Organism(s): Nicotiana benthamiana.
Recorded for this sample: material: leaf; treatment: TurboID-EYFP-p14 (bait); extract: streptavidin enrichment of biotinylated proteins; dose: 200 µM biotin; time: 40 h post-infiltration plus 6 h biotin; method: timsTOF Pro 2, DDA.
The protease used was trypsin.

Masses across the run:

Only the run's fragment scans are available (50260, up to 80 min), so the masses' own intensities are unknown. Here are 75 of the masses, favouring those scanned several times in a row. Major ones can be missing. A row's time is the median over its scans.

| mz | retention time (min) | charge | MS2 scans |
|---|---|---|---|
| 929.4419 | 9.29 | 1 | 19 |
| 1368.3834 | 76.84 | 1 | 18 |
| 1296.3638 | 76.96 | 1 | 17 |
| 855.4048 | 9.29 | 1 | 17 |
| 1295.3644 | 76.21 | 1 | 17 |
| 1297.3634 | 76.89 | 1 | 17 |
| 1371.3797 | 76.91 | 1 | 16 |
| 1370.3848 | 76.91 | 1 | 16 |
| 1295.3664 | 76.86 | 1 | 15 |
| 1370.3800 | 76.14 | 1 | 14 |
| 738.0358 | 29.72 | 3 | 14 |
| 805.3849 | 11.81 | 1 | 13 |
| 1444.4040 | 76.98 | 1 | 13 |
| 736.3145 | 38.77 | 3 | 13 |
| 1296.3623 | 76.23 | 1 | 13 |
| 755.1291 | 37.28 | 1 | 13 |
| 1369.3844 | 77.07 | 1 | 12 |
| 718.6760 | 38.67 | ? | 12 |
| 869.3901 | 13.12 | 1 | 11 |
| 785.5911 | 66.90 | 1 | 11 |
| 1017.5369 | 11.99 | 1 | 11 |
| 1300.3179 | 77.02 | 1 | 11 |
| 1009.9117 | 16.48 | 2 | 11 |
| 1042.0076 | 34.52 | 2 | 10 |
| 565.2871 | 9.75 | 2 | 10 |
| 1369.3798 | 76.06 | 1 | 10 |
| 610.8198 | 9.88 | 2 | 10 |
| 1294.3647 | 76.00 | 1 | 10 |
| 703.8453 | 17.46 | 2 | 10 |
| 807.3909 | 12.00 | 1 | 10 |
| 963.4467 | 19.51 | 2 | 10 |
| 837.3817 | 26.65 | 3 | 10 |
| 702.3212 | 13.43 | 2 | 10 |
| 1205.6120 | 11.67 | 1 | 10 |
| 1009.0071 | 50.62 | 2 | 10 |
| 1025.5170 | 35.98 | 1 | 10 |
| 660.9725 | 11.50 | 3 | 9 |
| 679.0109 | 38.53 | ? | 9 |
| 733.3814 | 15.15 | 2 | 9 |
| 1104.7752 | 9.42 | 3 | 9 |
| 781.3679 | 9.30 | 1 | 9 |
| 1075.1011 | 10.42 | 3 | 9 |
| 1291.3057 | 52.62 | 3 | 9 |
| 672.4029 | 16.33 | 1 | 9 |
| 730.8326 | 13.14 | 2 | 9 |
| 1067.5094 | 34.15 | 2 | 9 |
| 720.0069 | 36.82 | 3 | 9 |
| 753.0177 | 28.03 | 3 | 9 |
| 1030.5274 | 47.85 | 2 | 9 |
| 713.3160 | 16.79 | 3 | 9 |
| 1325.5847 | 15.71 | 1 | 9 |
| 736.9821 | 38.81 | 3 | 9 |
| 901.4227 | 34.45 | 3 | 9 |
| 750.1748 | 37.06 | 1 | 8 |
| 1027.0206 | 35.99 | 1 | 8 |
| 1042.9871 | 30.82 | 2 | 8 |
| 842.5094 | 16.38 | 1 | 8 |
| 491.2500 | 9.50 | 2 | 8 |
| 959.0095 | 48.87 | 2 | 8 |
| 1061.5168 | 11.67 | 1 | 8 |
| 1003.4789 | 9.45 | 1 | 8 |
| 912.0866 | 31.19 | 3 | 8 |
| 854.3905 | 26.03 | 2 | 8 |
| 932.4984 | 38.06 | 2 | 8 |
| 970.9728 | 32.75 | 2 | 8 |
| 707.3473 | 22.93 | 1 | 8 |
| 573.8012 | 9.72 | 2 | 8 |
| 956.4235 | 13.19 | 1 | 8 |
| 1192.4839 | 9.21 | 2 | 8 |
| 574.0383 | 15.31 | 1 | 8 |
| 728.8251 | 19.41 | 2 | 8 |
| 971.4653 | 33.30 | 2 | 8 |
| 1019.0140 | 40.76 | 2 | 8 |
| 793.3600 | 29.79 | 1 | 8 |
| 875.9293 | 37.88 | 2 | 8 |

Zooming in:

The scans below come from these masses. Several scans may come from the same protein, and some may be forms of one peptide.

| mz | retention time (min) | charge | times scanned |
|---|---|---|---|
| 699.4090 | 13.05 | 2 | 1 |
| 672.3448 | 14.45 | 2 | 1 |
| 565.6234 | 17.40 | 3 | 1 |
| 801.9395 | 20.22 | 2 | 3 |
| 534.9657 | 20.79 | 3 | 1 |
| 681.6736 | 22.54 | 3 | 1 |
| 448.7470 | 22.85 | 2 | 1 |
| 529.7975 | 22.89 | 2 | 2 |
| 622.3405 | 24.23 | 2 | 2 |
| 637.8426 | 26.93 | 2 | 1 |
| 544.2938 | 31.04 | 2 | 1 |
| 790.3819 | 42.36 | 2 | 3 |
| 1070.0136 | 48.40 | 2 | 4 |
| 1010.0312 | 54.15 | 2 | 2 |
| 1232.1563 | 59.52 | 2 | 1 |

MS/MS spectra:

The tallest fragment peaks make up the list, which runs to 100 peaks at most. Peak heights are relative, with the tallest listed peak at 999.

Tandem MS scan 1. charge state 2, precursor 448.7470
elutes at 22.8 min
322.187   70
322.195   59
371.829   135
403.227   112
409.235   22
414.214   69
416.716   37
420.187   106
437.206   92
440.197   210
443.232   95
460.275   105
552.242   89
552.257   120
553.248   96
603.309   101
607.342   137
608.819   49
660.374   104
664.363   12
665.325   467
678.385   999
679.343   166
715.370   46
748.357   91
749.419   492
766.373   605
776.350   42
ID: FAAFIAEK
Estimated probability: 0.98
Alternative assignments: none close
Fragment ions:
  460.275 y4
  607.342 y5
  660.374 y6-H2O
  678.385 y6
  749.419 y7

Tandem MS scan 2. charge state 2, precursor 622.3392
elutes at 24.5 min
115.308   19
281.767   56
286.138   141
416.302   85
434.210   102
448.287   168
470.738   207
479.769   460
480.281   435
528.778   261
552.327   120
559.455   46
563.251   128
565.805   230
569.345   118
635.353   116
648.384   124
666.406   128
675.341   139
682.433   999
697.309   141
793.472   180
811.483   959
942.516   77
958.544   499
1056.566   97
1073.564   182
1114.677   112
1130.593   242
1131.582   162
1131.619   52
ID: IGDFELH(+15.99)LKR
Estimated probability: 0.90
Alternative assignments: none close
Fragment ions:
  286.138 b3
  416.302 y3
  479.769 y7++
  528.778 y8-NH3++
  552.327 y4-NH3
  565.805 y9++
  569.345 y4
  675.341 b6
  682.433 y5
  793.472 y6-H2O
  811.483 y6
  958.544 y7
  1056.566 y8-NH3
  1073.564 y8
  1130.593 y9

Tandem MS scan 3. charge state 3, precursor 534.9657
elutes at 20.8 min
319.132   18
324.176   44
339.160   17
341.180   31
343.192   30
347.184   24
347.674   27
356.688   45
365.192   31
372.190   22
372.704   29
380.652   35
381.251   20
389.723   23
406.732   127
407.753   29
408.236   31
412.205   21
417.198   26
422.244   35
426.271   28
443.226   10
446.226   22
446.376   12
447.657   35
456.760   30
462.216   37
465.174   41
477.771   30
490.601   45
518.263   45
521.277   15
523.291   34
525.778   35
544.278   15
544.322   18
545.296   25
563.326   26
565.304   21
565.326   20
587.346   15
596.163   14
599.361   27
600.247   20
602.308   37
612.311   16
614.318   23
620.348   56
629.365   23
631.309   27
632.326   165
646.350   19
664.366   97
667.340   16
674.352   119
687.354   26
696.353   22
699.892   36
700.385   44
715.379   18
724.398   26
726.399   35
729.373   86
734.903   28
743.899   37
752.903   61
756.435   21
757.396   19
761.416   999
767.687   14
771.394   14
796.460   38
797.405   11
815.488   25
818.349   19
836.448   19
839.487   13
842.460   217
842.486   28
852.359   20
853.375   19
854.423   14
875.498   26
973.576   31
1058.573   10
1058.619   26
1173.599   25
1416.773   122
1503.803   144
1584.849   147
ID: VSTEKSPLPTATFPK
Estimated probability: 0.99
Alternative assignments: none close
Fragment ions:
  324.176 y6-NH3++
  365.192 b7++
  372.704 y7-NH3++
  417.198 b4
  426.271 internal KSPL
  446.226 internal STEK
  477.771 y9-NH3++
  518.263 internal PTATF
  521.277 y10-NH3++
  545.296 b5
  614.318 b6-H2O
  632.326 b6
  646.350 y6-H2O
  664.366 y6
  699.892 y13-H2O++
  700.385 y13-NH3++
  729.373 b7
  743.899 y14-NH3++
  761.416 y7
  842.460 b8
  1416.773 y13
  1503.803 y14

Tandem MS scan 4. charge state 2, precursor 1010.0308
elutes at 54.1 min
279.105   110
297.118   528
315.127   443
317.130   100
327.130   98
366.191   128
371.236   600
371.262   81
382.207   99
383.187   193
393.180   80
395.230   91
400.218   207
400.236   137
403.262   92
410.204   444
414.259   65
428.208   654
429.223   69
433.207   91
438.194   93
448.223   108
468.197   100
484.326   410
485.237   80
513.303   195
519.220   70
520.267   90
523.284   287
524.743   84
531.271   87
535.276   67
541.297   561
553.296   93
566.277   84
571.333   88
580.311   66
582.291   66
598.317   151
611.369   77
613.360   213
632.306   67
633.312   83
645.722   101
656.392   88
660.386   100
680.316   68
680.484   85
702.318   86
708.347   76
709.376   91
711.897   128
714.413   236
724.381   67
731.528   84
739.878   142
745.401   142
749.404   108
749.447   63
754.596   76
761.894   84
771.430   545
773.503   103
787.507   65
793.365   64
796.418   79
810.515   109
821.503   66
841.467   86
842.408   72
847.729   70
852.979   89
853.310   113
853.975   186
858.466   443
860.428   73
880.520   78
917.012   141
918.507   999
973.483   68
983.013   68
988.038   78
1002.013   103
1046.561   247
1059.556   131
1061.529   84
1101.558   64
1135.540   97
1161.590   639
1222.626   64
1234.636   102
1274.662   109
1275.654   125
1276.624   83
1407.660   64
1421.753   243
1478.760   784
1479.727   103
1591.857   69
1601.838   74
ID: EGQIIGFLDQFGTELPVR
Estimated probability: 0.99
Alternative assignments: none close
Fragment ions:
  297.118 b3-H2O
  315.127 b3
  371.236 y3
  400.218 a4
  410.204 b4-H2O
  428.208 b4
  433.207 internal GFLD
  484.326 y4
  513.303 a5
  523.284 b5-H2O
  541.297 b5
  580.311 b6-H2O
  598.317 b6
  613.360 y5
  714.413 y6
  739.878 y13++
  745.401 b7
  771.430 y7
  796.418 y14++
  852.979 y15++
  858.466 b8
  917.012 y16++
  918.507 y8
  973.483 b9
  1046.561 y9
  1101.558 b10
  1161.590 y10
  1274.662 y11
  1421.753 y12
  1478.760 y13
  1591.857 y14

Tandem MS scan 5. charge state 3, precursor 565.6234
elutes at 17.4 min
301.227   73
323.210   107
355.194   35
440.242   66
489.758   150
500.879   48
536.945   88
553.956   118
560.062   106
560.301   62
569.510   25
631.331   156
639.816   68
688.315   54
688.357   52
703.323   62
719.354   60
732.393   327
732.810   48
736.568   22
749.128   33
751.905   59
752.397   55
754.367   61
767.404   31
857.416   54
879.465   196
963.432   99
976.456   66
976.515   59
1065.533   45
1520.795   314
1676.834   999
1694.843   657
ID: SSSEKISPFTNVAAEK
Estimated probability: 0.90
Alternative assignments: none close
Fragment ions:
  631.331 y6
  719.354 b7
  732.393 y7
  751.905 y14-H2O++
  752.397 y14-NH3++
  879.465 y8
  976.515 y9
  1520.795 y14

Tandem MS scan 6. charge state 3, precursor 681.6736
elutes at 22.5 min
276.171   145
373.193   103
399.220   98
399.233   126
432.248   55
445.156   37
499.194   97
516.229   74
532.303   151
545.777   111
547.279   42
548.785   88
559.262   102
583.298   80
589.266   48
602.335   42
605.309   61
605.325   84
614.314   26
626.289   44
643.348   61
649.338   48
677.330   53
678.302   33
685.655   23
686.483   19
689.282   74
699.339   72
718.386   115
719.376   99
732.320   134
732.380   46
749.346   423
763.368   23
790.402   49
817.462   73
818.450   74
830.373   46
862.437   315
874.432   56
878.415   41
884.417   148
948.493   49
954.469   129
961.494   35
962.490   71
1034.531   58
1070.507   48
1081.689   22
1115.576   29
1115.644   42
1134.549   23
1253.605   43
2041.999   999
ID: FKEISNAYEVLSDDEKR
Estimated probability: 0.99
Alternative assignments: none close
Fragment ions:
  276.171 b2
  432.248 y3
  545.777 y9++
  547.279 y4
  605.325 b5
  719.376 b6
  732.320 y6-NH3
  749.346 y6
  763.368 y13++
  790.402 b7
  862.437 y7
  884.417 y15++
  961.494 y8
  1253.605 y10

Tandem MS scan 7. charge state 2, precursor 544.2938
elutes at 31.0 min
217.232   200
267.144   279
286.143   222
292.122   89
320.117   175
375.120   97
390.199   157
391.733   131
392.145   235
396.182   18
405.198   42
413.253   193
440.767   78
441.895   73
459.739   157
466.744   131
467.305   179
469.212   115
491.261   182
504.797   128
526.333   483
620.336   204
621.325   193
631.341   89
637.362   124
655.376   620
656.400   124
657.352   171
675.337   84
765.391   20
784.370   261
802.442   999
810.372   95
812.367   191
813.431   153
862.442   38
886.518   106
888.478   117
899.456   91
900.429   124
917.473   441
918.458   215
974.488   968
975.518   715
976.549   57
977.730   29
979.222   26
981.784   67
ID: IGDFELH(+15.99)LK
Estimated probability: 0.35
Alternative assignments: none close
Fragment ions:
  267.144 internal LH(+15.99)
  286.143 b3
  390.199 internal FEL
  392.145 internal DFE
  413.253 y3
  526.333 y4
  637.362 y5-H2O
  655.376 y5
  675.337 b6
  802.442 y6
  810.372 b7-H2O
  899.456 y7-H2O
  900.429 y7-NH3
  917.473 y7
  974.488 y8

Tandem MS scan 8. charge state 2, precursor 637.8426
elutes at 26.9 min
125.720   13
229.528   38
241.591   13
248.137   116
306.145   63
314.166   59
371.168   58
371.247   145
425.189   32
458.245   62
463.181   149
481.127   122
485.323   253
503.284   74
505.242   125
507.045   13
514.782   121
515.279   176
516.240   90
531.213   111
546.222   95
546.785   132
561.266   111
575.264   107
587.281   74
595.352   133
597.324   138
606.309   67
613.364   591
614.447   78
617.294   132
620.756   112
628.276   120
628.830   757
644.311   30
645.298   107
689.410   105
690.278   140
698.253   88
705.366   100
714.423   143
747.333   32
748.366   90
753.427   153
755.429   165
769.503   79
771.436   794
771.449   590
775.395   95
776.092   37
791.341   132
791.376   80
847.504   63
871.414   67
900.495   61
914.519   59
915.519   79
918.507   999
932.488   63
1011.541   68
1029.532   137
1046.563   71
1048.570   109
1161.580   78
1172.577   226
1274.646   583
Compared with scan 4, this peptide measures about 744.38 Da lighter. The peaks in common include that scan's y5, y6, y7, y8, y9 and y10.
ID: LDQFGTELPVR
Estimated probability: 0.99
Alternative assignments: none close
Fragment ions:
  306.145 internal FGT
  371.247 y3
  514.782 y9-H2O++
  515.279 y9-NH3++
  561.266 b5
  595.352 y5-H2O
  613.364 y5
  628.830 parent-H2O++
  644.311 b6-H2O
  645.298 b6-NH3
  714.423 y6
  753.427 y7-H2O
  771.436 y7
  900.495 y8-H2O
  918.507 y8
  1029.532 y9-NH3
  1046.563 y9
  1161.580 y10

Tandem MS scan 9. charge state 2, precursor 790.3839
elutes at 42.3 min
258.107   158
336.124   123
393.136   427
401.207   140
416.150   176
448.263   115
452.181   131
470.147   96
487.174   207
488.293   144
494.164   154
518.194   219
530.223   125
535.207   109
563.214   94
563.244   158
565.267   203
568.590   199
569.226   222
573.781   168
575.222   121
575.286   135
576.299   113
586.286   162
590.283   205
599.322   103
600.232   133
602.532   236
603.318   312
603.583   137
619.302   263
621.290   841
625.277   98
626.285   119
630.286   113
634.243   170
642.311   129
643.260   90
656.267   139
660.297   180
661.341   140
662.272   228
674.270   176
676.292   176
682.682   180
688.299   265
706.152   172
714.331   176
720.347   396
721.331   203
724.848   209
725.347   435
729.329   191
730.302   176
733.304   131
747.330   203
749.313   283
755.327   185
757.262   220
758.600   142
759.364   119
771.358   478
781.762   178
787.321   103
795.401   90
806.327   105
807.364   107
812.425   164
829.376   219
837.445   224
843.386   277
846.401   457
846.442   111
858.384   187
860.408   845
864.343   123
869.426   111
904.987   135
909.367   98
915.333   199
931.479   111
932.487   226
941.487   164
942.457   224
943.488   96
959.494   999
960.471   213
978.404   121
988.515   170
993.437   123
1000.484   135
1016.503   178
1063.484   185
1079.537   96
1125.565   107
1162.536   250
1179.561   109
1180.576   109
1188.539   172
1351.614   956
ID: ILFNDGEAVGYGDPL
Estimated probability: 0.99
Alternative assignments: none close
Fragment ions:
  258.107 internal GEA
  401.207 y4
  488.293 b4
  586.286 b5-NH3
  603.318 b5
  621.290 y6
  720.347 y7
  771.358 b7-H2O
  843.386 b8-NH3
  860.408 b8
  941.487 b9-H2O
  942.457 b9-NH3
  959.494 b9
  988.515 a10
  1016.503 b10
  1162.536 b11-NH3
  1179.561 b11
  1188.539 y12-H2O
  1351.614 b13

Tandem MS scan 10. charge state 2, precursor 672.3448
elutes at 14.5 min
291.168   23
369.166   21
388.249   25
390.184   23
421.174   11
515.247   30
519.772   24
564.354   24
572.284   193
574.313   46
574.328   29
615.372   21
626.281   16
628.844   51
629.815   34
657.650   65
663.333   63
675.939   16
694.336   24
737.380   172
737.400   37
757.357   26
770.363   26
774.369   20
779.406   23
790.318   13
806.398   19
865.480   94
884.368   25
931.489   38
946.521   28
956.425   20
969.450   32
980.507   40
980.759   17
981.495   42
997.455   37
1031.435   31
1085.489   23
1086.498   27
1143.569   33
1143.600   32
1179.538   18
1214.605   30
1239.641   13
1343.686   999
ID: SIYDKYGEAGLK
Estimated probability: 0.99
Alternative assignments: none close
Fragment ions:
  388.249 y4
  572.284 y10++
  574.313 y6
  663.333 parent-H2O++
  737.380 y7
  770.363 b6
  865.480 y8
  956.425 b8
  980.507 y9
  1143.569 y10
  1179.538 b11-H2O
  1239.641 y11-NH3

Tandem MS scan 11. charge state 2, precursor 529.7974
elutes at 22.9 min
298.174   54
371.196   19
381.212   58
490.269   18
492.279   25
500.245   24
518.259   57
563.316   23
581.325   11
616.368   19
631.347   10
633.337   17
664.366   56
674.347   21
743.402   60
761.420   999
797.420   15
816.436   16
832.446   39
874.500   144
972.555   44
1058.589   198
ID: SPLPTATFPK
Estimated probability: 0.99
Alternative assignments: none close
Fragment ions:
  298.174 b3
  381.212 y7++
  492.279 y4
  518.259 internal PTATF
  563.316 y5
  581.325 internal PLPTAT
  664.366 y6
  743.402 y7-H2O
  761.420 y7
  797.420 b8-H2O
  874.500 y8
  1058.589 parent

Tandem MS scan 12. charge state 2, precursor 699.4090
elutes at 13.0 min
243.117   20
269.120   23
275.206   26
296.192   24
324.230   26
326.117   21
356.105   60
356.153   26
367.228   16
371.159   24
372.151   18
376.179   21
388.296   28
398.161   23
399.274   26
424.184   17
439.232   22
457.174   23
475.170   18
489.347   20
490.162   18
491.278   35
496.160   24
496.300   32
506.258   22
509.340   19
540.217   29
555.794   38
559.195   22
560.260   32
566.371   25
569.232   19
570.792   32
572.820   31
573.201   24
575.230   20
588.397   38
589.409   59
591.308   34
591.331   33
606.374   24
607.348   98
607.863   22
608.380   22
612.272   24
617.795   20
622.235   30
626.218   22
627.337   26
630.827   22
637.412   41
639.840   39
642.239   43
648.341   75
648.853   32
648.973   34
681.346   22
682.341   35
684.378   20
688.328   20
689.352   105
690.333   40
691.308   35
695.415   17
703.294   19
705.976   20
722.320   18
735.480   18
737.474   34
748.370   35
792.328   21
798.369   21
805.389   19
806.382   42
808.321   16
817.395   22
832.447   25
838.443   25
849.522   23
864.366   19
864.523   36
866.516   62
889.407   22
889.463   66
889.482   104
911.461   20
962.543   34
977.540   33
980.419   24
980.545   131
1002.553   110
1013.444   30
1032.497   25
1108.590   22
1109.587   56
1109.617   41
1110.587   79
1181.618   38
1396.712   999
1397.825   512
ID: GKPIIGAGAGTGISAK
Estimated probability: 0.90
Alternative assignments: none close
Fragment ions:
  509.340 b5
  566.371 b6
  637.412 b7
  832.447 y10
  889.482 y11
  962.543 b12-H2O
  980.545 b12
  1002.553 y12

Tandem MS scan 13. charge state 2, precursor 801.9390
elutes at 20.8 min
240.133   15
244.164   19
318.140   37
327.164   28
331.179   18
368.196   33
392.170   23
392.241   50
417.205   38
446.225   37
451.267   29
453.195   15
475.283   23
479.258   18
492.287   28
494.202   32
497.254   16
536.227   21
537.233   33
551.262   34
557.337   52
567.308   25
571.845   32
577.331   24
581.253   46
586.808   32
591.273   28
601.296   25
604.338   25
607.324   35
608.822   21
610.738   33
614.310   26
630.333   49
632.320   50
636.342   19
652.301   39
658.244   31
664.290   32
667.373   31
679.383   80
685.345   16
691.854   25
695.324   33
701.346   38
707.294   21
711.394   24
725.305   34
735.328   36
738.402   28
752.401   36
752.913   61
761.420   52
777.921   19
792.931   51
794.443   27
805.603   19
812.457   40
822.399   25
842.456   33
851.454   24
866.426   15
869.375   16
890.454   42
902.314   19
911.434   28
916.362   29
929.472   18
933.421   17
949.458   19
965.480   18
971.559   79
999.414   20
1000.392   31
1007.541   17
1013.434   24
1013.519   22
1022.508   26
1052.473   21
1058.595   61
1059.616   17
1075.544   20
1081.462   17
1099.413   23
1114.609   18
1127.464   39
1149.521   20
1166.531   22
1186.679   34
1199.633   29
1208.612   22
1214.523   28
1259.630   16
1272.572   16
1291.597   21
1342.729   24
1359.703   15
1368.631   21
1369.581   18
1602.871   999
The same neutral mass as scan 3, at another charge and at about the same time. The peaks in common include scan 3's b4, b6, b8 and y7.
ID: VSTEKSPLPTATFPK
Estimated probability: 0.90
Alternative assignments: none close
Fragment ions:
  244.164 y2
  417.205 b4
  492.287 y4
  614.310 b6-H2O
  632.320 b6
  752.401 y14++
  761.420 y7
  792.931 parent-H2O++
  842.456 b8
  971.559 y9
  1058.595 y10
  1186.679 y11
  1359.703 b13
  1602.871 parent

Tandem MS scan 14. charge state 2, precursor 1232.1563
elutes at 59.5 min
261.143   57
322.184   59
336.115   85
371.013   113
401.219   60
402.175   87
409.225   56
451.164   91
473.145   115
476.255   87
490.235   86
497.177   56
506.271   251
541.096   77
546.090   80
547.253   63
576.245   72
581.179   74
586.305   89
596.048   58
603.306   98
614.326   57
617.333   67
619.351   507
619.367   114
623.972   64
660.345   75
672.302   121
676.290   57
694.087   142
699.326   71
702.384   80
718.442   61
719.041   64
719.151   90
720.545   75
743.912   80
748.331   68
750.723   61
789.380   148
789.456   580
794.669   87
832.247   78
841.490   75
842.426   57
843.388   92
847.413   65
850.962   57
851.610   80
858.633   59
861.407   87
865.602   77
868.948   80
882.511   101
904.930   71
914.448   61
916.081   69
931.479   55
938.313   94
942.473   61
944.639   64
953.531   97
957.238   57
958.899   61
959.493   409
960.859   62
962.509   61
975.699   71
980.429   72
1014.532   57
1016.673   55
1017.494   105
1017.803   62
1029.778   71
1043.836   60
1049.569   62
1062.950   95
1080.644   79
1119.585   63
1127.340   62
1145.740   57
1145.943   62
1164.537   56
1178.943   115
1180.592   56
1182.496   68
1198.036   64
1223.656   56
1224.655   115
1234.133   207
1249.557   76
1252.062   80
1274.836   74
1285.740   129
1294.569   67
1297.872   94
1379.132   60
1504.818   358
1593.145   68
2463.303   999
Against scan 9, this peptide measures about 883.54 Da heavier. Shared peaks include that scan's b5 and b9. Shifted by that mass: scan 9's y6 to 1504.818 (y14 here).
ID: ILFNDGEAVGYGDPLIAVLPSFR
Estimated probability: 0.90
Alternative assignments: none close
Fragment ions:
  322.184 y2
  409.225 y3
  506.271 y4
  603.306 b5
  619.351 y5
  660.345 b6
  743.912 y14-H2O++
  789.380 b7
  789.456 y7
  843.388 b8-NH3
  942.473 b9-NH3
  959.493 b9
  1223.656 parent-NH3++
  1504.818 y14
  2463.303 parent

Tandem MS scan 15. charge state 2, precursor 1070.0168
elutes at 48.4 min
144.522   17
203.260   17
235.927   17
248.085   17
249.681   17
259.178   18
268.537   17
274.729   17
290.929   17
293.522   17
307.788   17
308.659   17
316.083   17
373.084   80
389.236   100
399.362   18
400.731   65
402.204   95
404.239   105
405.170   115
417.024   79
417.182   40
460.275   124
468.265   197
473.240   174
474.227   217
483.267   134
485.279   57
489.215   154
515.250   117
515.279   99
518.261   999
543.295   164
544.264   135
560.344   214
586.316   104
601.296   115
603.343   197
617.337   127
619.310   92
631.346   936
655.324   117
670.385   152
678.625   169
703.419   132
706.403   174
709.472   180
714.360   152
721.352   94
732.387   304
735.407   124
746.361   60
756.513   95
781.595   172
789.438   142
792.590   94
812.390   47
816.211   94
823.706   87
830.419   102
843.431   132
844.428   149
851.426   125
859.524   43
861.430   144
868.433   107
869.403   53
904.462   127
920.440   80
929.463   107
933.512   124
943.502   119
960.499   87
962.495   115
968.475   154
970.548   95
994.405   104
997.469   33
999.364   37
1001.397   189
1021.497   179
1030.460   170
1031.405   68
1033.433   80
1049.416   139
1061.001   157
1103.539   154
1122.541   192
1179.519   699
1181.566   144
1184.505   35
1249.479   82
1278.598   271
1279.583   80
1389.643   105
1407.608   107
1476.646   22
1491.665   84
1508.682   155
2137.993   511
ID: GFEALITEVC(+57.02)DDTEVAELK
Estimated probability: 0.99
Alternative assignments: none close
Fragment ions:
  389.236 y3
  405.170 b4
  460.275 y4
  518.261 b5
  631.346 b6
  670.385 y6-H2O
  732.387 b7
  789.438 y7
  843.431 b8-H2O
  861.430 b8
  904.462 y8
  960.499 b9
  1061.001 parent-H2O++
  1179.519 y10
  1278.598 y11
  1389.643 y12-H2O
  1407.608 y12
  1491.665 y13-NH3
  1508.682 y13

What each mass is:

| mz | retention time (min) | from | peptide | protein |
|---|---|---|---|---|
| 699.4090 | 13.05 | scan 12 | GKPIIGAGAGTGISAK | Uncharacterized protein LOC104240399 (A0A1U7Y431) |
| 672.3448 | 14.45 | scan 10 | SIYDKYGEAGLK | DnaJ homolog 1, mitochondrial-like (A0A1U7WVH7) |
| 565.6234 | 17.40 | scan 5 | SSSEKISPFTNVAAEK | Uncharacterized protein LOC104234041 isoform X1 (A0A1U7XH83) |
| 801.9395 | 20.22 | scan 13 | VSTEKSPLPTATFPK | Uncharacterized protein LOC104234041 isoform X1 (A0A1U7XH83) |
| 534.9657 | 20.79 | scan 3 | VSTEKSPLPTATFPK | Uncharacterized protein LOC104234041 isoform X1 (A0A1U7XH83) |
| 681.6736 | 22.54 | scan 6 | FKEISNAYEVLSDDEKR | DnaJ homolog 1, mitochondrial-like (A0A1U7WVH7) |
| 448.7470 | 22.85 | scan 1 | FAAFIAEK | Uncharacterized protein LOC104240399 (A0A1U7Y431) |
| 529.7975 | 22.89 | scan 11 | SPLPTATFPK | Uncharacterized protein LOC104234041 isoform X1 (A0A1U7XH83) |
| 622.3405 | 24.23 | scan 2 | IGDFELH(+15.99)LKR | Uncharacterized protein LOC104234041 isoform X1 (A0A1U7XH83) |
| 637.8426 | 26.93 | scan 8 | LDQFGTELPVR | Uncharacterized protein LOC104234041 isoform X1 (A0A1U7XH83) |
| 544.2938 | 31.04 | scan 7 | IGDFELH(+15.99)LK (only a guess) | Uncharacterized protein LOC104234041 isoform X1 (A0A1U7XH83), if the peptide is right |
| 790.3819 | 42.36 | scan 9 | ILFNDGEAVGYGDPL | Uncharacterized protein LOC104234041 isoform X1 (A0A1U7XH83) |
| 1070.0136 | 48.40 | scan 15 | GFEALITEVC(+57.02)DDTEVAELK | Uncharacterized protein LOC104234041 isoform X1 (A0A1U7XH83) |
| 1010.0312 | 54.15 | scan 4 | EGQIIGFLDQFGTELPVR | Uncharacterized protein LOC104234041 isoform X1 (A0A1U7XH83) |
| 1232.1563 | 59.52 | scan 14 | ILFNDGEAVGYGDPLIAVLPSFR | Uncharacterized protein LOC104234041 isoform X1 (A0A1U7XH83) |

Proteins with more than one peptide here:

- Scans 1 and 12: 2 peptides of Uncharacterized protein LOC104240399 (LOC104240399, A0A1U7Y431, Nicotiana sylvestris). These scans cover residues 346-353 and 497-512 of its 754 residues.
- Scans 2, 3, 4, 5, 8, 9, 11, 13, 14 and 15: 9 peptides of Uncharacterized protein LOC104234041 isoform X1 (LOC104234041, A0A1U7XH83, Nicotiana sylvestris). These scans cover residues 91-124, 127-136, 175-190, 239-256 and 266-288 of its 290 residues. Scan 7 may belong here too.
- Scans 6 and 10: 2 peptides of DnaJ homolog 1, mitochondrial-like (LOC104232408, A0A1U7WVH7, Nicotiana sylvestris). These scans cover residues 125-153 of its 444 residues.